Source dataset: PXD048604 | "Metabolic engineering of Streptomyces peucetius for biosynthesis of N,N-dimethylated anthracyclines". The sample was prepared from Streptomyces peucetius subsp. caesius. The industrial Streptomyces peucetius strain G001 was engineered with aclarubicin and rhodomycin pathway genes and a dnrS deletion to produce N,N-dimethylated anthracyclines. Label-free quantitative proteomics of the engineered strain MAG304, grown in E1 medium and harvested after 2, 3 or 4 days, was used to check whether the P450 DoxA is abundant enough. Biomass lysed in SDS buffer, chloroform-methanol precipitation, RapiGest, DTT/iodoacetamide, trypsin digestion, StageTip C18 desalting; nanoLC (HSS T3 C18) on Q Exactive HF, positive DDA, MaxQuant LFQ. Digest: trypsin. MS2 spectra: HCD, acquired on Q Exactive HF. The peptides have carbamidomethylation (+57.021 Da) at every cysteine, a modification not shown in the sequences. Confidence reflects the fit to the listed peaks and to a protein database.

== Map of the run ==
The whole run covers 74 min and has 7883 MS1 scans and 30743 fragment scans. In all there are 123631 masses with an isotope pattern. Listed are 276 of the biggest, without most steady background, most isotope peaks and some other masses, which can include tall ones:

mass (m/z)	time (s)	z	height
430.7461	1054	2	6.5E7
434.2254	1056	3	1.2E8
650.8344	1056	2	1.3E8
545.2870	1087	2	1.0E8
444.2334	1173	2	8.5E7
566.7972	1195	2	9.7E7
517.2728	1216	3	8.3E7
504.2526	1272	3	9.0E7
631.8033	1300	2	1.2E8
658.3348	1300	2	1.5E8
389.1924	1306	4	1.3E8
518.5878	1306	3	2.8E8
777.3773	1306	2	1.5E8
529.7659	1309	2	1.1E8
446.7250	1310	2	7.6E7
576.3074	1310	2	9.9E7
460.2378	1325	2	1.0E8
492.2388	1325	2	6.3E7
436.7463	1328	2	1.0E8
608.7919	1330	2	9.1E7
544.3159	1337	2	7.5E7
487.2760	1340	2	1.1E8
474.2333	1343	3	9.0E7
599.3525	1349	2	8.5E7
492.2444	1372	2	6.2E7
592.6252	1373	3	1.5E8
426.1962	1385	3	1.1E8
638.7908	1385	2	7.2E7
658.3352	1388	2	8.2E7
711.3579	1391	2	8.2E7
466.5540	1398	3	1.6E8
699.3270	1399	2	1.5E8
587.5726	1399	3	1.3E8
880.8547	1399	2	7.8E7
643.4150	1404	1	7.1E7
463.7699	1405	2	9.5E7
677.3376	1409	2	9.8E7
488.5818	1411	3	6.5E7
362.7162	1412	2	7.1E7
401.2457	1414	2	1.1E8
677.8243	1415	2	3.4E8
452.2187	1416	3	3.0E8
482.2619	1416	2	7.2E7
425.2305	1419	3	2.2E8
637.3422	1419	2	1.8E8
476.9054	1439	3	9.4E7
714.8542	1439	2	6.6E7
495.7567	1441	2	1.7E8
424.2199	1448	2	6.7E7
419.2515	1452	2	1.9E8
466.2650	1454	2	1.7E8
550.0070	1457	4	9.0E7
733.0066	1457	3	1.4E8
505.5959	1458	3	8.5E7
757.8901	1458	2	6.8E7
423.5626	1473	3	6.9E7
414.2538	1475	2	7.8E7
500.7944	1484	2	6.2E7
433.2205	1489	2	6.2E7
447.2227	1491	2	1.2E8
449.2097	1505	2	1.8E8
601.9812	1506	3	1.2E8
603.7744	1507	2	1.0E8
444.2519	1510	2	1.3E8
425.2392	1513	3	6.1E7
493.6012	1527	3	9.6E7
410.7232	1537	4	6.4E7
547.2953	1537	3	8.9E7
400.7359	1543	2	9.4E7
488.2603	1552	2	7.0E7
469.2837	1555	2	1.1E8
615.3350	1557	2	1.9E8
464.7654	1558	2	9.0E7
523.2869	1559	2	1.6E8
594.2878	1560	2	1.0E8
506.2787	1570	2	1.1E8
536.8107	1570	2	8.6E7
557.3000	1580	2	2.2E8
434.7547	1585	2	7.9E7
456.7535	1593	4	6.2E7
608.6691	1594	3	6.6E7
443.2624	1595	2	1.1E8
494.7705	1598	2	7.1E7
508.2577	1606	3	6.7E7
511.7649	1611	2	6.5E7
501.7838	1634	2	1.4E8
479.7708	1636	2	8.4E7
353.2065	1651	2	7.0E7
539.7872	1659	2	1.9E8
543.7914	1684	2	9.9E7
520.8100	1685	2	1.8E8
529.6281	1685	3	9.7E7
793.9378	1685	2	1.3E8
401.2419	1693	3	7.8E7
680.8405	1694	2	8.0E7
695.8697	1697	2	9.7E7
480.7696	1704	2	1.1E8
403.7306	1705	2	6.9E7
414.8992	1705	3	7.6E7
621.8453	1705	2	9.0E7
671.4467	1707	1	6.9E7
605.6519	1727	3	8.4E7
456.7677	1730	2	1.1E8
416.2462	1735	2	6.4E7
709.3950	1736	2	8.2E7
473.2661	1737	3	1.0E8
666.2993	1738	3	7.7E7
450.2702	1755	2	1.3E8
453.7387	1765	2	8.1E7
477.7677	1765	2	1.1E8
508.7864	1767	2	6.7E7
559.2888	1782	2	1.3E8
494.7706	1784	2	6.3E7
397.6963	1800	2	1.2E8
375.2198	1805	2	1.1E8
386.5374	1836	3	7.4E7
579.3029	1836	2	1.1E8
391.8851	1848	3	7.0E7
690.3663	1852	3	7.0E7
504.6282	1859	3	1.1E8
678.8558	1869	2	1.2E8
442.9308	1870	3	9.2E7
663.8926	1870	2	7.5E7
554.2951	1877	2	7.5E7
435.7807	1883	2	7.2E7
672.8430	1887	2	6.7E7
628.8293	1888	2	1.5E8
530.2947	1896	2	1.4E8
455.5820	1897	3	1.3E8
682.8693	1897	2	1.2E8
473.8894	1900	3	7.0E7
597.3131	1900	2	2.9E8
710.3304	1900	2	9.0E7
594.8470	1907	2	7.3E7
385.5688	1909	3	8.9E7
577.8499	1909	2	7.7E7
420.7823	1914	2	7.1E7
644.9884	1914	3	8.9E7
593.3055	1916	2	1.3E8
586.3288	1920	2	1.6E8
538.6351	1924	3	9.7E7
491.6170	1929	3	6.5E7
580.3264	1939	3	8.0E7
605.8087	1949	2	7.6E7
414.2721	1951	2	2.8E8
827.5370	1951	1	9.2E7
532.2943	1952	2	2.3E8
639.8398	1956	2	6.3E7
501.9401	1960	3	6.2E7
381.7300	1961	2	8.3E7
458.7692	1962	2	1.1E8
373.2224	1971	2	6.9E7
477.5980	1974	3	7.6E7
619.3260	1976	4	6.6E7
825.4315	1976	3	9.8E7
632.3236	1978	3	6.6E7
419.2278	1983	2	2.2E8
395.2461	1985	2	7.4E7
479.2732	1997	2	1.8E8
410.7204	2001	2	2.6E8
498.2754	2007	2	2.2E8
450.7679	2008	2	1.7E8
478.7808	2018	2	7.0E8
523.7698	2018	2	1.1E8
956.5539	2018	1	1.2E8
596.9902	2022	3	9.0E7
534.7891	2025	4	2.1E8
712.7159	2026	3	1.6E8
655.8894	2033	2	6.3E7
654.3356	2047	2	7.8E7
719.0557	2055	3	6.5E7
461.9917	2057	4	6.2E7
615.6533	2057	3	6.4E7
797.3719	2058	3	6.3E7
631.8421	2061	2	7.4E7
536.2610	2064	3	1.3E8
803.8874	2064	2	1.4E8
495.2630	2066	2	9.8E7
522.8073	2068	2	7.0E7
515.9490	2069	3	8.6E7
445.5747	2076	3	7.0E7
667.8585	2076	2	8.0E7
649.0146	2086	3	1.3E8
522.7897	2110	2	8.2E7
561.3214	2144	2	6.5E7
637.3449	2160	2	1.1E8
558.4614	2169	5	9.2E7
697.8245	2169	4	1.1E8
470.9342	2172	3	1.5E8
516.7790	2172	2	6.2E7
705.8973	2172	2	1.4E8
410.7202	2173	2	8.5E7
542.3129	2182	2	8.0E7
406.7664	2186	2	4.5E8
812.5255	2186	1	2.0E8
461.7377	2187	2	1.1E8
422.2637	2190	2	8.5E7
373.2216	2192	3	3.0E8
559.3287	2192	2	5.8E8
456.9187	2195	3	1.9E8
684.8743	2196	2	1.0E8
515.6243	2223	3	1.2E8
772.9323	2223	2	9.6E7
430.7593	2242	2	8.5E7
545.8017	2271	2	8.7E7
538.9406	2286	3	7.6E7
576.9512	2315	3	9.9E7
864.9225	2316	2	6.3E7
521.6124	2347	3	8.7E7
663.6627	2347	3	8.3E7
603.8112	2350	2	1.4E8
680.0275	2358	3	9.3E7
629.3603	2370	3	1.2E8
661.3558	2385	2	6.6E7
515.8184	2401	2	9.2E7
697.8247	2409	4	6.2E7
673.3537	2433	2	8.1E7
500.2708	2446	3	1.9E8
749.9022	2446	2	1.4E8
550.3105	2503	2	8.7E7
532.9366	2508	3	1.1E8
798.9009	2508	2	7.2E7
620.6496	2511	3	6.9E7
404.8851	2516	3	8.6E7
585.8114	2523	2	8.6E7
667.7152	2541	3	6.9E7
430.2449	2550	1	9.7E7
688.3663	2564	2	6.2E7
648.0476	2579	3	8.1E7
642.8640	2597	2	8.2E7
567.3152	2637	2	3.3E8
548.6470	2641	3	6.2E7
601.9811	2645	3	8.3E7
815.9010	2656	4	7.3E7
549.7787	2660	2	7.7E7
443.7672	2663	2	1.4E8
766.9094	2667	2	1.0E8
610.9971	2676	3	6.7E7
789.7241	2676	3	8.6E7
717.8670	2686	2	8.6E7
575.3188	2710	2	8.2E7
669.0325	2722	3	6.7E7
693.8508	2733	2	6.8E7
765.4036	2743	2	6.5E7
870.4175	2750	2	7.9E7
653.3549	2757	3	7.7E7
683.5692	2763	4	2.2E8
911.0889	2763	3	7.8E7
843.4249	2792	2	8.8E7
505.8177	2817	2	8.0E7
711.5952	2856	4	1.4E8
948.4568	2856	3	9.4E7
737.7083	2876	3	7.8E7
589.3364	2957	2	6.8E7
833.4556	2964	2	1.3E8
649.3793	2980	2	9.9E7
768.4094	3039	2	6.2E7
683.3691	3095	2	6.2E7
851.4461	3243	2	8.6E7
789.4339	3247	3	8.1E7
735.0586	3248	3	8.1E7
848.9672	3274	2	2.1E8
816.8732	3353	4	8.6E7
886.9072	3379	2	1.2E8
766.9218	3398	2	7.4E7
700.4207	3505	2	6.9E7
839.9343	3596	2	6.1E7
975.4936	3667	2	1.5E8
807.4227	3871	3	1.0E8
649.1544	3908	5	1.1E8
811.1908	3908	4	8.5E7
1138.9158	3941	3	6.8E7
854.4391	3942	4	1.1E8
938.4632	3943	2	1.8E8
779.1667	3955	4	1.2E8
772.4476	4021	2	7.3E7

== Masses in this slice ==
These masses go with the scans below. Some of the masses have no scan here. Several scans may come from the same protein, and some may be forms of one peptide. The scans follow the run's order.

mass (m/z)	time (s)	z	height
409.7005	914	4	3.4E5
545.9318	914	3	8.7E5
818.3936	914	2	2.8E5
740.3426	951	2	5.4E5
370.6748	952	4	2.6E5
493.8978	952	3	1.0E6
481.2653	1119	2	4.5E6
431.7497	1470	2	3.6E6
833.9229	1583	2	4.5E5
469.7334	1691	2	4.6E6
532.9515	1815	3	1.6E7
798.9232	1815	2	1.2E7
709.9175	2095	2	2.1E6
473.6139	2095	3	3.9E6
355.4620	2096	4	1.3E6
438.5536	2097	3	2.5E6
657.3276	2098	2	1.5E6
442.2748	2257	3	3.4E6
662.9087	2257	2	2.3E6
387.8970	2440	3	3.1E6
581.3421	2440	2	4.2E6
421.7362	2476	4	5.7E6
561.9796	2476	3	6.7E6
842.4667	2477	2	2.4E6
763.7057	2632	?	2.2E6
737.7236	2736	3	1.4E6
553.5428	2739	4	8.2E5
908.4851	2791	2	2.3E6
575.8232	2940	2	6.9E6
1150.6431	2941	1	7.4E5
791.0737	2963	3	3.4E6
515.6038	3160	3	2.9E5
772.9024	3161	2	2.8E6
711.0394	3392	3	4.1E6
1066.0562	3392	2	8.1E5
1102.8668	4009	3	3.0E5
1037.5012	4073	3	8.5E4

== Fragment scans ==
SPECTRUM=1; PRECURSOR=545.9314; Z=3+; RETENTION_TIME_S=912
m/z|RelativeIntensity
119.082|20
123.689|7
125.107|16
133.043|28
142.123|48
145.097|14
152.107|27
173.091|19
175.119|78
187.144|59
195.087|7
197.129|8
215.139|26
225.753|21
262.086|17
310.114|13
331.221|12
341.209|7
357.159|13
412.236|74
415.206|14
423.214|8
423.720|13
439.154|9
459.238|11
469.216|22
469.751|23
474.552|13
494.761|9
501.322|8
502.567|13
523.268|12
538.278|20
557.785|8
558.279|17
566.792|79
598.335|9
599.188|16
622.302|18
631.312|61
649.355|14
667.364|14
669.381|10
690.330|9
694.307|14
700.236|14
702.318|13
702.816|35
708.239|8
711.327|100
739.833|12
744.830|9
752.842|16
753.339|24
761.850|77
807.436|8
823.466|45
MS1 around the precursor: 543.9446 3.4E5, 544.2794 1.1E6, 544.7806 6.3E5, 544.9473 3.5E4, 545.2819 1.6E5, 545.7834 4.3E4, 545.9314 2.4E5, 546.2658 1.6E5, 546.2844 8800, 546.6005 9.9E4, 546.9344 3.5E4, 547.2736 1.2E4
Plausible peptides:
1. LTCEGHDHANAVRR - 0.99
From: Pyruvate carboxylase (OGH68_01335, A0ABY6HZW2)
Interpreted peaks: y12++ 711.327, y10++ 566.792, y1 175.119, y13++ 761.850, y7++ 412.236, y11++ 631.312, a2 187.144, y7 823.466, y12-NH3++ 702.816, immonium C(cam) 133.043, b2 215.139, y13-NH3++ 753.339, y8++ 469.751, y9++ 538.278, y11-H2O++ 622.302, int. TC 262.086, y10-NH3++ 558.279, y13-H2O++ 752.842, b3-H2O 357.159, y12-H2O++ 702.318, y12+++ 474.552, int. GHD 310.114, y2 331.221, y6-NH3 669.381, y10-H2O++ 557.785, b2-H2O 197.129, y4 501.322, int. GH 195.087

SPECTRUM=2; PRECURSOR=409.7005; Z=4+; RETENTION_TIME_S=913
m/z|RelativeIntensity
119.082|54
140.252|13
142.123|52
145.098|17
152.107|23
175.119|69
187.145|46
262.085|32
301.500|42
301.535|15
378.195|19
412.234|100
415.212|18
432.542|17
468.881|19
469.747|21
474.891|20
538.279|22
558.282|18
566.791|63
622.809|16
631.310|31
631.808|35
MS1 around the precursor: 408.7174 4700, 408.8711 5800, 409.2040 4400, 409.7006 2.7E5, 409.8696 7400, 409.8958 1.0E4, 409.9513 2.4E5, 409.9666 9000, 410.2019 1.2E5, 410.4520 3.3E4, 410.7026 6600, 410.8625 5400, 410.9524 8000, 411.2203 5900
Same neutral mass as scan 1, at another charge and at about the same time. Shared peaks include that scan's y1, y7++, y8++, y9++, y10++ and y11++.
Plausible peptides:
1. LTCEGHDHANAVRR - 0.90
From: Pyruvate carboxylase (OGH68_01335, A0ABY6HZW2)
Interpreted peaks: y7++ 412.234, y1 175.119, y10++ 566.791, a2 187.145, y11++ isotope 631.808, int. TC 262.085, y11++ 631.310, y9++ 538.279, y8++ 469.747, y10+++ 378.195, y10-NH3++ 558.282

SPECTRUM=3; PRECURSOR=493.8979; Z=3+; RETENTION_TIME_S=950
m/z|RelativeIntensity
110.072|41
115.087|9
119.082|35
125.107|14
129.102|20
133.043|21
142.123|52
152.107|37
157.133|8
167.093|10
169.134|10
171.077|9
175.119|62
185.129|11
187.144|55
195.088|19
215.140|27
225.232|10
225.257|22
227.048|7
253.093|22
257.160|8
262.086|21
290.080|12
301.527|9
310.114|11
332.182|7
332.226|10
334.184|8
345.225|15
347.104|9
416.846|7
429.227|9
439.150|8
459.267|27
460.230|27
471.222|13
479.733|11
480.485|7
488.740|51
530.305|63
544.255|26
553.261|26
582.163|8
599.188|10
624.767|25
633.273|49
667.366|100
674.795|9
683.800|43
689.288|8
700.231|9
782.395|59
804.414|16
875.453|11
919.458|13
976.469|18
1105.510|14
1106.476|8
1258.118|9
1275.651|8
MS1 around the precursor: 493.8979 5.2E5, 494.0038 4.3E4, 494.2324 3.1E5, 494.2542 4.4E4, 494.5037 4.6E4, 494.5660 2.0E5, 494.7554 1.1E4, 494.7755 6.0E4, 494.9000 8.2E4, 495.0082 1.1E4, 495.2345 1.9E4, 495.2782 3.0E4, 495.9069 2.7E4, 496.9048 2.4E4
Relative to scan 1, the neutral mass is about 156.10 Da lighter. Recurring here: scan 1's b2 and y1. Moved by the same mass, divided by the ion's charge: scan 1's y4 to 345.225 (y3 here), y7 to 667.366 (y6 here), y7++ to 334.184 (y6++ here), y9++ to 460.230 (y8++ here), y10++ to 488.740 (y9++ here).
Plausible peptides:
1. LTCEGHDHANAVR - 0.99
From: Pyruvate carboxylase (OGH68_01335, A0ABY6HZW2)
Interpreted peaks: y6 667.366, y5 530.305, y1 175.119, y7 782.395, a2 187.144, y9++ 488.740, y11++ 633.273, y12++ 683.800, immonium H 110.072, y8++ 460.230, b2 215.140, y4 459.267, y10-H2O++ 544.255, y10++ 553.261, y11-NH3++ 624.767, int. HD 253.093, immonium C(cam) 133.043, int. TC 262.086, int. GH 195.088, y9 976.469, y3 345.225, y10 1105.510, y8 919.458, int. CE 290.080, y9-H2O++ 479.733, int. GHD 310.114, int. GH-CO 167.093, y12-H2O++ 674.795, int. CEG 347.104, y2-NH3 257.160, y6++ 334.184

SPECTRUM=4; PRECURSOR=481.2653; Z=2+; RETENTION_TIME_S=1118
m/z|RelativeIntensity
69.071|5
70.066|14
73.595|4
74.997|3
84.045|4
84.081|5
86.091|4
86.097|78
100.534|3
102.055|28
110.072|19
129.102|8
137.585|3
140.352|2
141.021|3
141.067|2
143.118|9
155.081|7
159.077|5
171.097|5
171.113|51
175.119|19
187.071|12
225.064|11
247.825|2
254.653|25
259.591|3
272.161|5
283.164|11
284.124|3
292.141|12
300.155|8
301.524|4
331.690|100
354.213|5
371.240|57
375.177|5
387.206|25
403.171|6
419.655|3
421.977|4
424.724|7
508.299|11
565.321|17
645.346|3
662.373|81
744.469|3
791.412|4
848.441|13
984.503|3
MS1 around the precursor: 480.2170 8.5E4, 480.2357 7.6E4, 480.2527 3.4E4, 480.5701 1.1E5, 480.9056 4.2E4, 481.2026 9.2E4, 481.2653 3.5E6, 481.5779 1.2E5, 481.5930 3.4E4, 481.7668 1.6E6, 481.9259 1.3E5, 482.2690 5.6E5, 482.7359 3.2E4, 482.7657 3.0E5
Plausible peptides:
1. IGEPGHPVR - 0.99
From: Pyruvate carboxylase (OGH68_01335, A0ABY6HZW2)
Interpreted peaks: y6++ 331.690, y6 662.373, immonium L/I 86.097, y3 371.240, b2 171.113, immonium E 102.055, y4++ 254.653, y7-H2O++ 387.206, y1 175.119, immonium H 110.072, y5 565.321, immonium P 70.066, y8 848.441, int. GE 187.071, int. PGH 292.141, y4 508.299, y5++ 283.164, a2 143.118, b3 300.155, int. PG 155.081, y8++ 424.724, int. GE-CO 159.077, a3 272.161, y3-NH3 354.213, y7 791.412, immonium E-H2O 84.045, y6-NH3 645.346, int. GEP 284.124

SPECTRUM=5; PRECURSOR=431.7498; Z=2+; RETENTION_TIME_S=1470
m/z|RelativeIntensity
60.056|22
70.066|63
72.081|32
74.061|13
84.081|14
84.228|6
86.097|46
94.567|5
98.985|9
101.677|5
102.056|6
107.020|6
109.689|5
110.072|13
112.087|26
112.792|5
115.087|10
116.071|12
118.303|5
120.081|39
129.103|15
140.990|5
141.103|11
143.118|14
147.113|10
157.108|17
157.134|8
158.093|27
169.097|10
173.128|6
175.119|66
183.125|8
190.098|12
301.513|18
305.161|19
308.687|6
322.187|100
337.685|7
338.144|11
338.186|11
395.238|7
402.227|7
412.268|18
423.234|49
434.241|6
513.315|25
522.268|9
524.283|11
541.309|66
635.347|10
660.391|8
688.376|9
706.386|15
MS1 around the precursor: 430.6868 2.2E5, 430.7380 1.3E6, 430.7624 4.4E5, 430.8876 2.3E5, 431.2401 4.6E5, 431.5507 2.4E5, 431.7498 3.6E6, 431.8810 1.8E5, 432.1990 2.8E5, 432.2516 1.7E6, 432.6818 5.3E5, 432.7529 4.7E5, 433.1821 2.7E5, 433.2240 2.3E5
Plausible peptides:
1. RAIAEFR - 0.99
From: Pyruvate carboxylase (OGH68_01335, A0ABY6HZW2)
Interpreted peaks: y2 322.187, y1 175.119, b5 541.309, parent-NH3++ 423.234, immonium L/I 86.097, immonium F 120.081, y1-NH3 158.093, immonium R-NH3 112.087, a5 513.315, y2-NH3 305.161, b4 412.268, y1-H2O 157.108, y6 706.386, b5-NH3 524.283, y5 635.347, y4 522.268, b6 688.376, b4-NH3 395.238, immonium E 102.056

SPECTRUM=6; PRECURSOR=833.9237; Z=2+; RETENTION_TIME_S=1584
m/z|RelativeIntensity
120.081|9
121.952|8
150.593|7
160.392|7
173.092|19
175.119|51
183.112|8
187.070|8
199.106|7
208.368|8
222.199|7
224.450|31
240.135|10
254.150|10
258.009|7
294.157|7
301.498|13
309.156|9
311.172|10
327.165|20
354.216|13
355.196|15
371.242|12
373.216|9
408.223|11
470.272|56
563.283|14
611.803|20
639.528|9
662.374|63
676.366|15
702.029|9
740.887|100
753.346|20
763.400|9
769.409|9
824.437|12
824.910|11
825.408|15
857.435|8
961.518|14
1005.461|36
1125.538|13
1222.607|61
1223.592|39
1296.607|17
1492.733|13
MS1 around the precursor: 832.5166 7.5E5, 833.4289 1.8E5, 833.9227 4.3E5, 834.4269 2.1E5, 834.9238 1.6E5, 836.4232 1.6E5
Compared with scan 4, the neutral mass is about 705.32 Da heavier. The peaks in common include that scan's y1, y3 and y6. Moved by the same mass: that scan's b3 to 1005.461 (b9 here).
Plausible peptides:
1. ADEAYRIGEPGHPVR - 0.85
From: Pyruvate carboxylase (OGH68_01335, A0ABY6HZW2)
Interpreted peaks: y13++ 740.887, y6 662.374, y1 175.119, b9 1005.461, b12 1296.607, parent-NH3++ 825.408, y12++ 676.366, y9 961.518, b14 1492.733, y3-NH3 354.216, y3 371.242, parent-H2O++ 824.910, b2 187.070

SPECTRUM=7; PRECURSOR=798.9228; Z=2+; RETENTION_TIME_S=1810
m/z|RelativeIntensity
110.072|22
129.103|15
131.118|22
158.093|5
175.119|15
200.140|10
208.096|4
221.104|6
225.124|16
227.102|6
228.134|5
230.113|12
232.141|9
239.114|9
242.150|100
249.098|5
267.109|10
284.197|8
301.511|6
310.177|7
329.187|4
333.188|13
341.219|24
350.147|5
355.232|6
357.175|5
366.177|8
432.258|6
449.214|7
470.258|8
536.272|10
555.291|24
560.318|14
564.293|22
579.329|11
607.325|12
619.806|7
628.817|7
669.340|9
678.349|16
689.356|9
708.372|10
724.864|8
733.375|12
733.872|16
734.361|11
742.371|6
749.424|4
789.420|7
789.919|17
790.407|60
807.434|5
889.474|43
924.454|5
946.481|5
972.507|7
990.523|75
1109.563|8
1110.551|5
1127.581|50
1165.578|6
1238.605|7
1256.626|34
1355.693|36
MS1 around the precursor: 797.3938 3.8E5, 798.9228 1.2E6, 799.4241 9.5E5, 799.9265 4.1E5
Plausible peptides:
1. IQVEHTVTEQVTGR - 0.99
From: Pyruvate carboxylase (OGH68_01335, A0ABY6HZW2)
Interpreted peaks: b2 242.150, y9 990.523, y7 790.407, y10 1127.581, y8 889.474, y12 1355.693, y11 1256.626, b3 341.219, y10-H2O++ 555.291, y10++ 564.293, immonium H 110.072, parent-H2O++ 789.919, y13-NH3++ 733.872, y12++ 678.349, b2-NH3 225.124, y1 175.119, y5 560.318, y3 333.188, b5 607.325, y13-H2O++ 733.375, a5 579.329, int. EH 267.109, b6 708.372, int. QV-CO 200.140, y12-H2O++ 669.340, y6 689.356, int. HT 239.114, y2 232.141, int. VEH 366.177, b4 470.258, y10-H2O 1109.563, y11++ 628.817, y11-H2O 1238.605, y9-H2O 972.507, y11-H2O++ 619.806, b7-H2O 789.420, int. HT-H2O 221.104, y13++ 742.371, b10 1165.578, y4 432.258, int. EH-H2O 249.098, int. QV 228.134, b7 807.434, int. QVE 357.175, y10-NH3 1110.551, y1-NH3 158.093

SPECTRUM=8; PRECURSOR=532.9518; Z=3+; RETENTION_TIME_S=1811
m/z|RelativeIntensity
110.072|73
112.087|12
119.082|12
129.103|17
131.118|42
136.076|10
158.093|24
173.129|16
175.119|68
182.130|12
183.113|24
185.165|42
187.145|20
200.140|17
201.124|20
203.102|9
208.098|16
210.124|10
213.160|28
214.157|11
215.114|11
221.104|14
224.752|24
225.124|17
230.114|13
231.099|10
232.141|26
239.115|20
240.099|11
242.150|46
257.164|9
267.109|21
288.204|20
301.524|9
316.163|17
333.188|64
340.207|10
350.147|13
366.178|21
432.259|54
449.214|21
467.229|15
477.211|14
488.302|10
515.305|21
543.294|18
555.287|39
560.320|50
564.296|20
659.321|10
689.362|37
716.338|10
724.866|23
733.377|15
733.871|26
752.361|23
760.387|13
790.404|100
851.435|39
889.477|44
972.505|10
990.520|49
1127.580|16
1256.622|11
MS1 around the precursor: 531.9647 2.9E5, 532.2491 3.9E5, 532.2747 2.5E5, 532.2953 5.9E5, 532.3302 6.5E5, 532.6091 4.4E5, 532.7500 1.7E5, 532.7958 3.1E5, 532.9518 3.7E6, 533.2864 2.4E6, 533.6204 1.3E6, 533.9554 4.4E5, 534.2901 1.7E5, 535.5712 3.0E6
Same neutral mass as scan 7, at another charge and at about the same time. Shared peaks include that scan's y5, y6, y7, y8, y9, y10, y10++ and y11.
Plausible peptides:
1. IQVEHTVTEQVTGR - 0.99
From: Pyruvate carboxylase (OGH68_01335, A0ABY6HZW2)
Interpreted peaks: y7 790.404, immonium H 110.072, y1 175.119, y3 333.188, y4 432.259, y5 560.320, y9 990.520, b2 242.150, y8 889.477, y10-H2O++ 555.287, y6 689.362, y2 232.141, y13-NH3++ 733.871, y1-NH3 158.093, int. TV-H2O 183.113, int. VEH 366.178, int. EH 267.109, int. HT 239.115, y10++ 564.296, int. TV 201.124, y5-NH3 543.294, b2-NH3 225.124, y3-NH3 316.163, int. TV-CO 173.129, y10 1127.580, y13-H2O++ 733.377, int. HT-H2O 221.104, immonium R-NH3 112.087, a2 214.157, y2-NH3 215.114, y11 1256.622, y9-H2O 972.505, int. TE 231.099, int. TE-CO 203.102

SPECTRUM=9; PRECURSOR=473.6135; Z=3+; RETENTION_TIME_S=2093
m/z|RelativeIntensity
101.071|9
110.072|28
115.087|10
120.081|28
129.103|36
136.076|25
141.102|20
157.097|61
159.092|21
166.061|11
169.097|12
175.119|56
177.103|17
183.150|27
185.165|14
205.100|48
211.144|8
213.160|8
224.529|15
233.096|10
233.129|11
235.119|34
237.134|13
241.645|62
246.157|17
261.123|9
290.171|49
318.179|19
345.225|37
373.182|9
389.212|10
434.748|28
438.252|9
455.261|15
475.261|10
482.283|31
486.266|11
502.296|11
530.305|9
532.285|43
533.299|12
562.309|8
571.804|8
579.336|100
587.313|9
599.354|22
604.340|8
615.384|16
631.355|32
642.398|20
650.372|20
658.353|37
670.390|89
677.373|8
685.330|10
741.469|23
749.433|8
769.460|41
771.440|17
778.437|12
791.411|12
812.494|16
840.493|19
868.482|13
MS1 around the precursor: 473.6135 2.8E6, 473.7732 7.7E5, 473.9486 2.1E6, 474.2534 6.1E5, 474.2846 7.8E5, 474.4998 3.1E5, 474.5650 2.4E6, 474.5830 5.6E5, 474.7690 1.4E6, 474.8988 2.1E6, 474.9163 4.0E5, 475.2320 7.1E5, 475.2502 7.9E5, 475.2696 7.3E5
Plausible peptides:
1. TRDLLAVAPHVAR - 0.99
From: Pyruvate carboxylase (OGH68_01335, A0ABY6HZW2)
Interpreted peaks: y5 579.336, b6 670.390, y4++ 241.645, y1 175.119, y5++ 290.171, b7 769.460, y3 345.225, int. PH 235.119, y4 482.283, immonium H 110.072, b5 599.354, y6 650.372, int. AP-CO 141.102, a6 642.398, b8 840.493, y2 246.157, a8 812.494, int. HV 237.134, int. AP 169.097, b4 486.266, y4-NH3++ 233.129, b3 373.182, y5-NH3 562.309, y7 749.433

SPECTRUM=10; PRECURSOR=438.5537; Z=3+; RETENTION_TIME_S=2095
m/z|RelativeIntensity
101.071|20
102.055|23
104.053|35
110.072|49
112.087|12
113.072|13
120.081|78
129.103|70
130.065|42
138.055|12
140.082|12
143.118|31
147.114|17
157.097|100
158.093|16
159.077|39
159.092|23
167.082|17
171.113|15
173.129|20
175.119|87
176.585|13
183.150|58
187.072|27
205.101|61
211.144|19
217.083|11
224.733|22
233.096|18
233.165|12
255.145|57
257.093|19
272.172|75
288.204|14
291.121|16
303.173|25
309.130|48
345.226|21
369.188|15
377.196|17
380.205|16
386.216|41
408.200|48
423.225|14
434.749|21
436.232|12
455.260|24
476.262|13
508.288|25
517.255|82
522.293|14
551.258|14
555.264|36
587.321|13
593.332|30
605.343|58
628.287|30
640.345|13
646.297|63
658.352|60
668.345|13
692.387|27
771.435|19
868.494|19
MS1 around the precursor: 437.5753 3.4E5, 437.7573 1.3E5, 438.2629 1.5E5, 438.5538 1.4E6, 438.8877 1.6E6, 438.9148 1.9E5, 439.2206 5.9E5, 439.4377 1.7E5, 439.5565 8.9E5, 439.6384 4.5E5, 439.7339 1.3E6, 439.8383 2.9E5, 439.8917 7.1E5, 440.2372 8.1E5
Plausible peptides:
1. GNHVFIEMNPR - 0.99
From: Pyruvate carboxylase (OGH68_01335, A0ABY6HZW2)
Interpreted peaks: y1 175.119, y4 517.255, immonium F 120.081, y2 272.172, y5 646.297, y2-NH3 255.145, immonium H 110.072, b3 309.130, b4 408.200, y3 386.216, b5 555.264, immonium M 104.053, y5-H2O 628.287, immonium E 102.055, a4 380.205, y1-NH3 158.093, b3-H2O 291.121, y3-NH3 369.188, b6 668.345, immonium R-NH3 112.087

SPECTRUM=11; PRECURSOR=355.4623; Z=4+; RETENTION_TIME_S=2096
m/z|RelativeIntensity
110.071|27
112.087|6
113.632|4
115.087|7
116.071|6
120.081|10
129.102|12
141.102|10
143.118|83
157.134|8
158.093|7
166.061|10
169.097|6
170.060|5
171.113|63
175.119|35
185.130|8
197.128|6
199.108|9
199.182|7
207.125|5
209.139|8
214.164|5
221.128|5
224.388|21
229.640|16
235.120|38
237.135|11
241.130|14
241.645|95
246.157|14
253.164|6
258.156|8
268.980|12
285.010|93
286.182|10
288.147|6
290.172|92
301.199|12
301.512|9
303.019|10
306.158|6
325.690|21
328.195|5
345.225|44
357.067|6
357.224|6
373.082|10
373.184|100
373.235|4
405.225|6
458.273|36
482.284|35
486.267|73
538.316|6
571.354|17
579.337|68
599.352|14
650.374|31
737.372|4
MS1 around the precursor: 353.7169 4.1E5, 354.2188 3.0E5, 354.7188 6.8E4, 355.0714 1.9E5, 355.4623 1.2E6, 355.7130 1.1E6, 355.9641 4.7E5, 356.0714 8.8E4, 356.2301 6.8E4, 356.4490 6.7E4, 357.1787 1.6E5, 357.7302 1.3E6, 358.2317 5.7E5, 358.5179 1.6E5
Same neutral mass as scan 9, at another charge and at about the same time. The peaks in common include that scan's y1, y2, y3, y4, y4++, y5, y5++ and y6.
Plausible peptides:
1. TRDLLAVAPHVAR - 0.99
From: Pyruvate carboxylase (OGH68_01335, A0ABY6HZW2)
Interpreted peaks: b3 373.184, y4++ 241.645, y5++ 290.172, int. AV-CO 143.118, b4 486.267, y5 579.337, int. AV 171.113, y3 345.225, int. PH 235.120, a4 458.273, y4 482.284, y1 175.119, y6 650.374, immonium H 110.071, y6++ 325.690, a5 571.354, y2 246.157, b2-NH3 241.130, b5 599.352, int. HV 237.135, int. AP-CO 141.102, int. HV-CO 209.139, int. LA 185.130, b2 258.156, int. LA-CO 157.134, y1-NH3 158.093, int. APH 306.158, immonium R-NH3 112.087, int. AP 169.097, int. VAPH 405.225, int. PH-CO 207.125, y3-NH3 328.195

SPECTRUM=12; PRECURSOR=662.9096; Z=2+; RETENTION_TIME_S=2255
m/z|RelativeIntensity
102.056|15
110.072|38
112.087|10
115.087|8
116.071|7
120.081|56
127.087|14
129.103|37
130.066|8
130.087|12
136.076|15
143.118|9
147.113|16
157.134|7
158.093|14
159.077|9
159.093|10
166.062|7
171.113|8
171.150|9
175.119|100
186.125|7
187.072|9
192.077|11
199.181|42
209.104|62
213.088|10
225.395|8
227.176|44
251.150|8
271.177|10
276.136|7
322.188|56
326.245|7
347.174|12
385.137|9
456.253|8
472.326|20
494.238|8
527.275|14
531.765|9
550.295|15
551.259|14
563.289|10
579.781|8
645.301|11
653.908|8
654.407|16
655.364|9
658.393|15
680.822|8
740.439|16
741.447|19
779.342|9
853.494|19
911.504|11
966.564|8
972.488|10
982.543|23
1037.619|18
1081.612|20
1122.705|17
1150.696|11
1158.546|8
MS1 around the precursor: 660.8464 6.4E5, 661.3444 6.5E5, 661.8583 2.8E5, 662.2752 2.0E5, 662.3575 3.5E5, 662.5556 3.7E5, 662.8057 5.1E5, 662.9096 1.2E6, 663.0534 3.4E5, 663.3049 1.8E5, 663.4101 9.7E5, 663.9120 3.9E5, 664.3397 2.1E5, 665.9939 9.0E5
Plausible peptides:
1. LLVANRGEIAIR - 0.99
From: Pyruvate carboxylase (OGH68_01335, A0ABY6HZW2)
Interpreted peaks: y1 175.119, b2 227.176, a2 199.181, y9-NH3 982.543, y4 472.326, y10-NH3 1081.612, b8 853.494, b10 1037.619, a11 1122.705, y6 658.393, immonium E 102.056, y1-NH3 158.093, b11 1150.696, y8-NH3 911.504, immonium R-NH3 112.087, y2-NH3 271.177, b9 966.564, y8-NH3++ 456.253, parent-H2O++ 653.908, b3 326.245

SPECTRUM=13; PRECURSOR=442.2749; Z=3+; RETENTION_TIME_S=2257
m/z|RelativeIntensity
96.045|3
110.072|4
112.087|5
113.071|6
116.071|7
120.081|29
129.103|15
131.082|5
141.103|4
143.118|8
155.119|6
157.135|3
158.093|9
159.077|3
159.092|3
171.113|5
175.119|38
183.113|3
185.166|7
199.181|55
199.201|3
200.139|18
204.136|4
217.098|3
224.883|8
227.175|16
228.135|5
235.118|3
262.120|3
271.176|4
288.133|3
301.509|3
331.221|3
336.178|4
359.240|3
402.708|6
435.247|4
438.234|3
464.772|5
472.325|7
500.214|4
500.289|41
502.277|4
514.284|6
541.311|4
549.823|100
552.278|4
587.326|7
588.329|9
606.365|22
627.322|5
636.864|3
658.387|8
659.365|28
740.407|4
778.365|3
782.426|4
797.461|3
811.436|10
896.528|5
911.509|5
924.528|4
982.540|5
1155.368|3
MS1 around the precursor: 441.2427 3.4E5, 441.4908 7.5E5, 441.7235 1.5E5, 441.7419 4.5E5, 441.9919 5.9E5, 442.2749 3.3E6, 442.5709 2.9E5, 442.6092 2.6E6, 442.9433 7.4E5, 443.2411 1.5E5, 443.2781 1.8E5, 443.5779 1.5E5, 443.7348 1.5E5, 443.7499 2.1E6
The same neutral mass as scan 12, at another charge and at about the same time. The peaks in common include scan 12's b2, y1, y4 and y6.
Plausible peptides:
1. LLVANRGEIAIR - 0.99
From: Pyruvate carboxylase (OGH68_01335, A0ABY6HZW2)
Interpreted peaks: y10++ 549.823, a2 199.181, y9++ 500.289, y1 175.119, y11++ 606.365, b2 227.175, y1-NH3 158.093, y6 658.387, int. VA-CO 143.118, y4 472.325, y9-NH3 982.540, int. VA 171.113, y8-NH3 911.509, immonium R-NH3 112.087, y8++ 464.772, y2-NH3 271.176, y10-NH3++ 541.311, y3 359.240, y7-NH3 797.461

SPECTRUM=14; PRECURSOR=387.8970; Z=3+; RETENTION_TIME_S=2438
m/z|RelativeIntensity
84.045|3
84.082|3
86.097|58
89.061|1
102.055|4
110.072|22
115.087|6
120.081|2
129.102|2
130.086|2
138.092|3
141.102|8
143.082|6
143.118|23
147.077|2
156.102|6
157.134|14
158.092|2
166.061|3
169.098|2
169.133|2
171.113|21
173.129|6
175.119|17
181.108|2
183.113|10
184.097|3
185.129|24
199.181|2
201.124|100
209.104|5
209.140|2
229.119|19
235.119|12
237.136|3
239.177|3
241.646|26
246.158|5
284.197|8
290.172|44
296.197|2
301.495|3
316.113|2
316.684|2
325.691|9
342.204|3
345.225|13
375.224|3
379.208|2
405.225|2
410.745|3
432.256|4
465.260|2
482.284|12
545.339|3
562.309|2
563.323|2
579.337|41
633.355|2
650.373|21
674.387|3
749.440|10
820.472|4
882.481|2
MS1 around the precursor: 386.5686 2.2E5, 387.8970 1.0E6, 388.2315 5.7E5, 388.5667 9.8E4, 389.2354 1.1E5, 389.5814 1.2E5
Compared with scan 9, this peptide measures about 257.15 Da lighter. Recurring here: scan 9's y2, y3, y4, y4++, y5, y5++, y6 and y7. Shifted by that mass: scan 9's b4 to 229.119 (b2 here), b5 to 342.204 (b3 here).
Plausible peptides:
1. DLLAVAPHVAR - 0.99
From: Pyruvate carboxylase (OGH68_01335, A0ABY6HZW2)
Interpreted peaks: a2 201.124, immonium L/I 86.097, y5++ 290.172, y5 579.337, y4++ 241.646, int. LA 185.129, int. AV-CO 143.118, immonium H 110.072, y6 650.373, int. AV 171.113, b2 229.119, y1 175.119, int. LA-CO 157.134, y3 345.225, int. PH 235.119, y4 482.284, y7 749.440, y6++ 325.691, int. LAV 284.197, int. AP-CO 141.102, y2 246.158, y8 820.472, int. HV 237.136, y7++ 375.224, b3 342.204, y8++ 410.745, int. HV-CO 209.140, y1-NH3 158.092, int. VAPH 405.225, int. AP 169.098, y5-NH3 562.309, y4-NH3 465.260

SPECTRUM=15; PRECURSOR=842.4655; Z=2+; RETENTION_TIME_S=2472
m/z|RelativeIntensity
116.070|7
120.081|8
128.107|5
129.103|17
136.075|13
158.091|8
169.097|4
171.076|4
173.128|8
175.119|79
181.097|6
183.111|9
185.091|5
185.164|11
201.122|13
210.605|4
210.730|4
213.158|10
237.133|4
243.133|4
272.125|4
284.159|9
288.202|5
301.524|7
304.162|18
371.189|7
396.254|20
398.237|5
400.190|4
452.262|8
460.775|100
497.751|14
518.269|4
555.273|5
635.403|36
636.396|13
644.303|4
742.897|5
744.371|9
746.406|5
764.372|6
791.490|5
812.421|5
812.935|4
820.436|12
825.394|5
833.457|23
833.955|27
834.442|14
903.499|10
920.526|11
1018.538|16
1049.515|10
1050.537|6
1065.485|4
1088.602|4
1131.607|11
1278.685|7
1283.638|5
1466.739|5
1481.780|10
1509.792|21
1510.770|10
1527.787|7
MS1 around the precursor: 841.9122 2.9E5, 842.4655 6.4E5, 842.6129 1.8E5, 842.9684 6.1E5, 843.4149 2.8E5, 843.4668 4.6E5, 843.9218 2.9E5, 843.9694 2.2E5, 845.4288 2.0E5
Plausible peptides:
1. VTTSFIDERPHLLR - 0.99
From: Pyruvate carboxylase (OGH68_01335, A0ABY6HZW2)
Interpreted peaks: y7++ 460.775, y1 175.119, y5 635.403, parent-NH3++ 833.955, parent-H2O++ 833.457, b13 1509.792, y8-NH3 1018.538, b2 201.122, y7 920.526, y9-NH3 1131.607, b9 1049.515, y7-NH3 903.499, b2-H2O 183.111, b3-H2O 284.159, immonium F 120.081, y7-NH3++ 452.262, y1-NH3 158.091, a2 173.128, b4-H2O 371.189, y10-NH3 1278.685, b7 764.372, y12-NH3 1466.739, y2 288.202, y6 791.490, b13-H2O++ 746.406, b11 1283.638, b5-H2O 518.269

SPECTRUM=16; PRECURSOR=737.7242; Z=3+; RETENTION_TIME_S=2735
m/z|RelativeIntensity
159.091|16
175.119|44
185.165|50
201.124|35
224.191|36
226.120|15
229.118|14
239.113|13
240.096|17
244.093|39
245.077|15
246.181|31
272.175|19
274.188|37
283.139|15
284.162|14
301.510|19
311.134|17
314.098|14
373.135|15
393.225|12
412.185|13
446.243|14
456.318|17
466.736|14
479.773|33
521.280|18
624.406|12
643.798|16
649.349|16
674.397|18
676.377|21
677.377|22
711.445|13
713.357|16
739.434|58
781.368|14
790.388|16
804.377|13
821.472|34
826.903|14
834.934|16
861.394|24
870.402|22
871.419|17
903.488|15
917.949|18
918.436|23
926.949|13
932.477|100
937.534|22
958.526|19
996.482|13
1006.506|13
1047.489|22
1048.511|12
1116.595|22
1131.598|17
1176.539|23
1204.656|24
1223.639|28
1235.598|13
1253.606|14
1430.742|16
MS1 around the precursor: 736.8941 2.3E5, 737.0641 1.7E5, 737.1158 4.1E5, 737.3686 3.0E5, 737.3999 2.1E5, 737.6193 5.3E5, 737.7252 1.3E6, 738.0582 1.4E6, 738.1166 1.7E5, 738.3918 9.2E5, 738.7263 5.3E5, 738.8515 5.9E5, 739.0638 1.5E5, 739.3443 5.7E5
Plausible peptides:
1. LDGGTVHTGASVSAHFDSLLVK - 0.99
From: Pyruvate carboxylase (OGH68_01335, A0ABY6HZW2)
Interpreted peaks: a2 201.124, y7 821.472, y8++ 479.773, y2 246.181, b18-H2O++ 861.394, y10 1116.595, b18++ 870.402, y8 958.526, b19-H2O++ 917.949, y6 674.397, y14 1430.742, y16++ 834.934, b14 1253.606, b17++ 826.903, b8 781.368, b2 229.118, b11 996.482, b14-H2O 1235.598, b19++ 926.949

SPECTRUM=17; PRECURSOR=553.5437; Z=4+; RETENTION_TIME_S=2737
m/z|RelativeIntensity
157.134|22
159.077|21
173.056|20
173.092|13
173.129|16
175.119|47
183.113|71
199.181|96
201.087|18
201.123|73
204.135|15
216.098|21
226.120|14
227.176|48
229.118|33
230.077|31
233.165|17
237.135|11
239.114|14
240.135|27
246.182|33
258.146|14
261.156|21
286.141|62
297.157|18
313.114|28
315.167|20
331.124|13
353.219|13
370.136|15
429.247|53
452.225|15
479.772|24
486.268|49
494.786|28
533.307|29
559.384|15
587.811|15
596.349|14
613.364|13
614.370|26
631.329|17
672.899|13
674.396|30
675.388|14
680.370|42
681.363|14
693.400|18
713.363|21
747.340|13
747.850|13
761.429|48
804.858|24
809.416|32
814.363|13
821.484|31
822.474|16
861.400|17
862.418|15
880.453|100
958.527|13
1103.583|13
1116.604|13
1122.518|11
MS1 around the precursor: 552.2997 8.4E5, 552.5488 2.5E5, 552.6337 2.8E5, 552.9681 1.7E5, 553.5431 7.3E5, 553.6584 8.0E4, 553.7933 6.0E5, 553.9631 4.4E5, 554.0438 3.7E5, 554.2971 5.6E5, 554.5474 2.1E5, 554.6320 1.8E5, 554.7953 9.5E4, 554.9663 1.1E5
Same neutral mass as scan 16, in a different charge state and at about the same time. Shared peaks include that scan's b2, y2, y7, y8, y8++ and y10.
Plausible peptides:
1. LDGGTVHTGASVSAHFDSLLVK - 0.90
From: Pyruvate carboxylase (OGH68_01335, A0ABY6HZW2)
Interpreted peaks: a2 201.123, b3 286.141, y2 246.182, b2 229.118, y7 821.484, int. DGG 230.077, y8++ 479.772, int. GGT 216.098, int. GGTV 315.167, b18-H2O++ 861.400, y5 559.384, a3 258.146, y10 1116.604, int. DGGT 331.124, y8 958.527
Apparently also in the isolation window: LLAEFSVTAR/2 at m/z 553.82, with y1 175.119, b2 227.176, y5 533.307, y6 680.370, y7 809.416, y8 880.453

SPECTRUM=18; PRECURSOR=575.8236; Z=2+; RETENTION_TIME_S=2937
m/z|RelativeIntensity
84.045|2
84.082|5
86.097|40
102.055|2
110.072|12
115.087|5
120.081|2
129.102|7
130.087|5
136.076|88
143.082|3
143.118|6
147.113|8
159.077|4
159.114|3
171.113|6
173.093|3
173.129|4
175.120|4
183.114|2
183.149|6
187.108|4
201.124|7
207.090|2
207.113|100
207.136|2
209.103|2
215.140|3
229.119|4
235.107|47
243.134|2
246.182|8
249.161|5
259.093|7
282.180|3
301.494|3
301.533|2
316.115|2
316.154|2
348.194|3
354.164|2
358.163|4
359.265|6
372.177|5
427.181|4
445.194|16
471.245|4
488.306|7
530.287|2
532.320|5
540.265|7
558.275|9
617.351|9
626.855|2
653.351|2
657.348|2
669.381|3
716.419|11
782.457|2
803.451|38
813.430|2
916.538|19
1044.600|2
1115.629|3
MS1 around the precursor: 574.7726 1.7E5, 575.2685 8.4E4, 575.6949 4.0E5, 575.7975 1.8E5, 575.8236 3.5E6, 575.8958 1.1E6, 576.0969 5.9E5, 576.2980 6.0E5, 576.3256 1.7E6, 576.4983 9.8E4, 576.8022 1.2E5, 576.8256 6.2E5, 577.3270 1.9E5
Plausible peptides:
1. AYLSVEEIVK - 0.99
From: Pyruvate carboxylase (OGH68_01335, A0ABY6HZW2)
Interpreted peaks: a2 207.113, immonium Y 136.076, b2 235.107, immonium L/I 86.097, y7 803.451, y8 916.538, int. SVEE 445.194, y6 716.419, y5 617.351, y1 147.113, y2 246.182, int. LS 201.124, y4 488.306, int. EE 259.093, y1-H2O 129.102, y3 359.265, int. EEI 372.177, immonium K-NH3 84.082, y1-NH3 130.087, int. SV 187.108, int. VEEI 471.245, int. VEE 358.163, int. LS-CO 173.129, int. VE 229.119, int. SV-CO 159.114, b3 348.194, int. EI-CO 215.140, int. EI 243.134, immonium E 102.055, int. LS-H2O 183.114, int. EEI-H2O 354.164, immonium E-H2O 84.045

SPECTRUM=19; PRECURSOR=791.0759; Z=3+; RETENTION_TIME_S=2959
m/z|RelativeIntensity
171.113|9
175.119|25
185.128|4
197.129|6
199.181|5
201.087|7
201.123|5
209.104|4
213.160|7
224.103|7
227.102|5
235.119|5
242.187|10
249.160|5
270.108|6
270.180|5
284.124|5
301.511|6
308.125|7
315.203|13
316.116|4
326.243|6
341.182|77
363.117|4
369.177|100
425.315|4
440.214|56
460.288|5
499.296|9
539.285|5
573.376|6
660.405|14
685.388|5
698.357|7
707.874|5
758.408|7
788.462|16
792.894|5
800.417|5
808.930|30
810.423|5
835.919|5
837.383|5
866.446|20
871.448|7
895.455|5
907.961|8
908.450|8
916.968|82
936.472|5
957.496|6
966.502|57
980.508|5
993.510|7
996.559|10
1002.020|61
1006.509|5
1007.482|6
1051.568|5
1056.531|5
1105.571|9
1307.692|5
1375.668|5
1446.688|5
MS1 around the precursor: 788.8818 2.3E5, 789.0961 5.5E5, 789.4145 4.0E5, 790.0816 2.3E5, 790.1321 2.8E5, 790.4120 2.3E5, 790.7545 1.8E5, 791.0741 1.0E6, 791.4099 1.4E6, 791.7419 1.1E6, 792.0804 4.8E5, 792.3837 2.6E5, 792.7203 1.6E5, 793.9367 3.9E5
Plausible peptides:
1. [Gln->pyro-Glu]-QSAVAVTDTTFRDAHQSLLATR - 0.99
From: Pyruvate carboxylase (OGH68_01335, A0ABY6HZW2)
Interpreted peaks: b4 369.177, y16++ 916.968, a4 341.182, y18++ 1002.020, y17++ 966.502, b5 440.214, y14++ 808.930, y1 175.119, y15++ 866.446, y7 788.462, y6 660.405, y9 996.559, int. AV 171.113, y16-H2O++ 907.961, y16-NH3++ 908.450, y13++ 758.408, y18-NH3++ 993.510, b3 270.108, y17-H2O++ 957.496, y5 573.376, int. VAV 270.180, y14-NH3++ 800.417, b6 539.285, b14 1446.688, y4 460.288, int. VT 201.123, int. LA 185.128, int. AH 209.104

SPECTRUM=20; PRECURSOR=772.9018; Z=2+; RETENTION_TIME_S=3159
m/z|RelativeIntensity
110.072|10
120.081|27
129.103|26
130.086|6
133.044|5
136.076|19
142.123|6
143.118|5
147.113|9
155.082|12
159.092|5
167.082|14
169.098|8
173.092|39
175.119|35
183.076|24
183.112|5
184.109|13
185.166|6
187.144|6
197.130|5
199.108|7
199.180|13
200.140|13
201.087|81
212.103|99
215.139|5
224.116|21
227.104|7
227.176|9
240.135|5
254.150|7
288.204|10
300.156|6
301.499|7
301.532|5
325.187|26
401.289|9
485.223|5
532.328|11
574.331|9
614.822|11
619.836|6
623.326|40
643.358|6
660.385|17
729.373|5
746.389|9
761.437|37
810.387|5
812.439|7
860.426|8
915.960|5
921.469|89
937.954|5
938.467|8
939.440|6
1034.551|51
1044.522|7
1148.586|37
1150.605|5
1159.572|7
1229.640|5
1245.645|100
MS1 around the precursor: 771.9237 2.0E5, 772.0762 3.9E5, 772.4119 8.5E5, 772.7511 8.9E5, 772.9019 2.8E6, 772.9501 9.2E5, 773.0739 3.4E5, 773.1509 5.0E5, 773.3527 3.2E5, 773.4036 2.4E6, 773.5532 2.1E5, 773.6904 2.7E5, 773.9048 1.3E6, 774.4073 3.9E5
Plausible peptides:
1. EAVPNICTQMLLR - 0.99
From: Pyruvate carboxylase (OGH68_01335, A0ABY6HZW2)
Interpreted peaks: y10 1245.645, int. PN 212.103, y7 921.469, b2 201.087, y8 1034.551, y10++ 623.326, a2 173.092, y9 1148.586, y6 761.437, y1 175.119, int. PNI 325.187, b2-H2O 183.076, y5 660.385, int. LL-CO 199.180, int. PN-CO 184.109, y4 532.328, y2 288.204, int. LL 227.176, y3 401.289, b3 300.156, y5-NH3 643.358, int. VP 197.130, immonium C(cam) 133.044

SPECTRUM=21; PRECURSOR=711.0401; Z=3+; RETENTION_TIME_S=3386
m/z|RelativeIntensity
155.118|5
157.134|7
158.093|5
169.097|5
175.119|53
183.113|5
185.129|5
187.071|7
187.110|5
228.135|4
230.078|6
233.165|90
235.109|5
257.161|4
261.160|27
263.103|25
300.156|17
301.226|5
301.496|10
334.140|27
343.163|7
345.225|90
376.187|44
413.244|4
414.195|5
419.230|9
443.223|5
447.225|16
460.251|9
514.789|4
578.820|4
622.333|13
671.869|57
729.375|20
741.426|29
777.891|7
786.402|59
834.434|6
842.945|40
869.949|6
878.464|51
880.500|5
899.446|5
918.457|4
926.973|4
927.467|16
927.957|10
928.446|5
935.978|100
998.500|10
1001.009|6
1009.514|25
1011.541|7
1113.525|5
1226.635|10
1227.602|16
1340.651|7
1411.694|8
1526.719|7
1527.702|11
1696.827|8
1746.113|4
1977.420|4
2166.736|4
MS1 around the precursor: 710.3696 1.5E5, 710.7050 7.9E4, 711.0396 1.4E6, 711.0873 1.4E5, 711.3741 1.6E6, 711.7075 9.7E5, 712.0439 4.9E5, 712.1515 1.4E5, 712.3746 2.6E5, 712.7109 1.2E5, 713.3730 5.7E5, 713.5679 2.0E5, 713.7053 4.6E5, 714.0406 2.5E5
Plausible peptides:
1. IFDALNDVSQMRPAIDAVR - 0.99
From: Pyruvate carboxylase (OGH68_01335, A0ABY6HZW2)
Interpreted peaks: y17++ 935.978, a2 233.165, y3 345.225, y14++ 786.402, y12++ 671.869, y1 175.119, y16++ 878.464, b3 376.187, y15++ 842.945, y7 741.426, b2 261.160, int. FDA 334.140, y18++ 1009.514, int. FD 263.103, y13++ 729.375, int. DAL 300.156, b4 447.225, y17-NH3++ 927.467, y11++ 622.333, y11-NH3 1226.635, a4 419.230, y4 460.251, y9-NH3 1011.541, y14-NH3++ 777.891, int. AL-CO 157.134, int. DA 187.071, int. LND 343.163, int. ND 230.078, y16-NH3++ 869.949, y15-NH3++ 834.434, y1-NH3 158.093, int. AL 185.129, y8-NH3 880.500, int. VS 187.110, int. PA 169.097, int. FD-CO 235.109, y4-NH3 443.223, y2-NH3 257.161, y10++ 578.820, y17-H2O++ 926.973, y9++ 514.789, int. LN 228.135

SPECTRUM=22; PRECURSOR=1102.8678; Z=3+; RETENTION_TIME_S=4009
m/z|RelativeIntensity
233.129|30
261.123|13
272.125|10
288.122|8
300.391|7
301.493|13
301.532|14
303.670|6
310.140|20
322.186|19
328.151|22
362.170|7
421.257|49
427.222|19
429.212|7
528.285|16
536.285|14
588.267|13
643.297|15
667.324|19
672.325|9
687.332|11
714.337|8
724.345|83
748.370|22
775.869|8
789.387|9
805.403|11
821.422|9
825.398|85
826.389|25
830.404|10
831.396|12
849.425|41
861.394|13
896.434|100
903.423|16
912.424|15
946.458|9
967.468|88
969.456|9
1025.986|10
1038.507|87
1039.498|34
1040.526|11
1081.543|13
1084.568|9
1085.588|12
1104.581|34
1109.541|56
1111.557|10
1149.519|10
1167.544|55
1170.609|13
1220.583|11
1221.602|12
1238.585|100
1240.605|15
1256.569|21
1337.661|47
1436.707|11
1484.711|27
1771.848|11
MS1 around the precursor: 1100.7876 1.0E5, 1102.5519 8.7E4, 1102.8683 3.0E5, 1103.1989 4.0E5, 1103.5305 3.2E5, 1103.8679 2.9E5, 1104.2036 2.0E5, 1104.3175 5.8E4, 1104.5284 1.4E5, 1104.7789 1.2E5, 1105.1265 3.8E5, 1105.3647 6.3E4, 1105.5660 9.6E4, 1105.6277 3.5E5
Plausible peptides:
1. GRNTVGYTPYPTEVTDAFVAEAAATGMDVFR - 0.99
From: Pyruvate carboxylase (OGH68_01335, A0ABY6HZW2)
Interpreted peaks: y8 896.434, y12 1238.585, y9 967.468, y10 1038.507, y7 825.398, y6 724.345, b10 1109.541, y11 1167.544, y3 421.257, y13 1337.661, b8 849.425, int. PY-CO 233.129, y14 1484.711, b7 748.370, int. PTE 328.151, int. PTE-H2O 310.140, y2 322.186, int. PTEV 427.222, y5 667.324, b5 528.285, b17-NH3++ 903.423, int. PTEVTD 643.297, y4 536.285, int. PYPTE 588.267, a10 1081.543, int. PY 261.123, b8-H2O 831.396, b13 1436.707, y17 1771.848, y12-H2O 1220.583, int. PYPTEV 687.332, y11-H2O 1149.519, b19-H2O++ 1025.986, int. AEA 272.125, b9 946.458, a8 821.422, int. TDA 288.122, int. YTP 362.170, b4 429.212

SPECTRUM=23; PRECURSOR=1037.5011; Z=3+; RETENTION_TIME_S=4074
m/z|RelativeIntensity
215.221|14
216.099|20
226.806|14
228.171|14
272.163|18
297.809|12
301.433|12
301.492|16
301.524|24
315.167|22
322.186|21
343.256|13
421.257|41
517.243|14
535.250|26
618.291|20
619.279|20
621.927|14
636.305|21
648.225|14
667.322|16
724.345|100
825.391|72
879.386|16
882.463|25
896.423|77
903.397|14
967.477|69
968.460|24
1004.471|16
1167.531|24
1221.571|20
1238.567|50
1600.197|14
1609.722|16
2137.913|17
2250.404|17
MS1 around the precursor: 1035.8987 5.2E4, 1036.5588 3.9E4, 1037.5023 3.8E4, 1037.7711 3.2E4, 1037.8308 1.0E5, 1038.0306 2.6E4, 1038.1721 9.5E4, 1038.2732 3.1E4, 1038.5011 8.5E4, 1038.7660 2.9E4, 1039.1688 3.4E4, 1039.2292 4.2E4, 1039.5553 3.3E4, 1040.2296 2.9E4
Plausible peptides:
1. NTVGYTPYP[Oxidation]TEVTDAFVAEAAATGMDVFR with an M+1 precursor - 0.55
2. NTVGYTP[Oxidation]YPTEVTDAFVAEAAATGMDVFR with an M+1 precursor - 0.30
From: Pyruvate carboxylase (OGH68_01335, A0ABY6HZW2)
Interpreted peaks under the best match: y6 724.345, b8 896.423, y7 825.391, y9 967.477, y12 1238.567, y3 421.257, b5 535.250, y11 1167.531, b3 315.167, b6 636.305, y2 322.186, b6-NH3 619.279, b6-H2O 618.291, b2 216.099, y12-NH3 1221.571, b8-NH3 879.386, y5 667.322, b5-H2O 517.243

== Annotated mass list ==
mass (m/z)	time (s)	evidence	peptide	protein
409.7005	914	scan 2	LTCEGHDHANAVRR	Pyruvate carboxylase (A0ABY6HZW2)
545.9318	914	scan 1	LTCEGHDHANAVRR	Pyruvate carboxylase (A0ABY6HZW2)
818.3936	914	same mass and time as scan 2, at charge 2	LTCEGHDHANAVRR	Pyruvate carboxylase (A0ABY6HZW2)
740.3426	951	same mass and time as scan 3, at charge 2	LTCEGHDHANAVR	Pyruvate carboxylase (A0ABY6HZW2)
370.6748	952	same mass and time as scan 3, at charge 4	LTCEGHDHANAVR	Pyruvate carboxylase (A0ABY6HZW2)
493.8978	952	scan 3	LTCEGHDHANAVR	Pyruvate carboxylase (A0ABY6HZW2)
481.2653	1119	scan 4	IGEPGHPVR	Pyruvate carboxylase (A0ABY6HZW2)
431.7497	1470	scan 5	RAIAEFR	Pyruvate carboxylase (A0ABY6HZW2)
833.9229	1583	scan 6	ADEAYRIGEPGHPVR	Pyruvate carboxylase (A0ABY6HZW2)
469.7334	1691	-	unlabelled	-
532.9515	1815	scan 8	IQVEHTVTEQVTGR	Pyruvate carboxylase (A0ABY6HZW2)
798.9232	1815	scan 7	IQVEHTVTEQVTGR	Pyruvate carboxylase (A0ABY6HZW2)
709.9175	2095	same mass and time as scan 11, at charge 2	TRDLLAVAPHVAR	Pyruvate carboxylase (A0ABY6HZW2)
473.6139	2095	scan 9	TRDLLAVAPHVAR	Pyruvate carboxylase (A0ABY6HZW2)
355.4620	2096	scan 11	TRDLLAVAPHVAR	Pyruvate carboxylase (A0ABY6HZW2)
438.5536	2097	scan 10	GNHVFIEMNPR	Pyruvate carboxylase (A0ABY6HZW2)
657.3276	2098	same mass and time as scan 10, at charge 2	GNHVFIEMNPR	Pyruvate carboxylase (A0ABY6HZW2)
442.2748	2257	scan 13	LLVANRGEIAIR	Pyruvate carboxylase (A0ABY6HZW2)
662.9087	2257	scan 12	LLVANRGEIAIR	Pyruvate carboxylase (A0ABY6HZW2)
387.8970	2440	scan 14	DLLAVAPHVAR	Pyruvate carboxylase (A0ABY6HZW2)
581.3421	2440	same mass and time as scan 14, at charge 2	DLLAVAPHVAR	Pyruvate carboxylase (A0ABY6HZW2)
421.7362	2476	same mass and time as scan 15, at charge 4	VTTSFIDERPHLLR	Pyruvate carboxylase (A0ABY6HZW2)
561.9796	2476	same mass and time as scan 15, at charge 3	VTTSFIDERPHLLR	Pyruvate carboxylase (A0ABY6HZW2)
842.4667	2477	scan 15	VTTSFIDERPHLLR	Pyruvate carboxylase (A0ABY6HZW2)
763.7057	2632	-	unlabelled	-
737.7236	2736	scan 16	LDGGTVHTGASVSAHFDSLLVK	Pyruvate carboxylase (A0ABY6HZW2)
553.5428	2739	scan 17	LDGGTVHTGASVSAHFDSLLVK	Pyruvate carboxylase (A0ABY6HZW2)
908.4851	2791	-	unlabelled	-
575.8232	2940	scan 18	AYLSVEEIVK	Pyruvate carboxylase (A0ABY6HZW2)
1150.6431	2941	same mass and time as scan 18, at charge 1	AYLSVEEIVK	Pyruvate carboxylase (A0ABY6HZW2)
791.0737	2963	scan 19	[Gln->pyro-Glu]-QSAVAVTDTTFRDAHQSLLATR	Pyruvate carboxylase (A0ABY6HZW2)
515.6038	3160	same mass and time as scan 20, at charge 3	EAVPNICTQMLLR	Pyruvate carboxylase (A0ABY6HZW2)
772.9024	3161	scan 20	EAVPNICTQMLLR	Pyruvate carboxylase (A0ABY6HZW2)
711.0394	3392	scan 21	IFDALNDVSQMRPAIDAVR	Pyruvate carboxylase (A0ABY6HZW2)
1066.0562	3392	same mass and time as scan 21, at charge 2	IFDALNDVSQMRPAIDAVR	Pyruvate carboxylase (A0ABY6HZW2)
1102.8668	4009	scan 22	GRNTVGYTPYPTEVTDAFVAEAAATGMDVFR	Pyruvate carboxylase (A0ABY6HZW2)
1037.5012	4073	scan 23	NTVGYTPYP[Oxidation]TEVTDAFVAEAAATGMDVFR with an M+1 precursor (site uncertain)	Pyruvate carboxylase (A0ABY6HZW2)

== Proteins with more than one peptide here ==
- Scans 1, 2, 3, 4, 5, 6, 7, 8, 9, 10, 11, 12, 13, 14, 15, 16, 17, 18, 19, 20, 21, 22 and 23: 18 peptides of Pyruvate carboxylase (OGH68_01335, A0ABY6HZW2). These scans cover residues 5-16, 45-69, 282-306, 371-406, 409-415, 440-453, 522-543, 546-558 and 594-656 of its 1126 residues.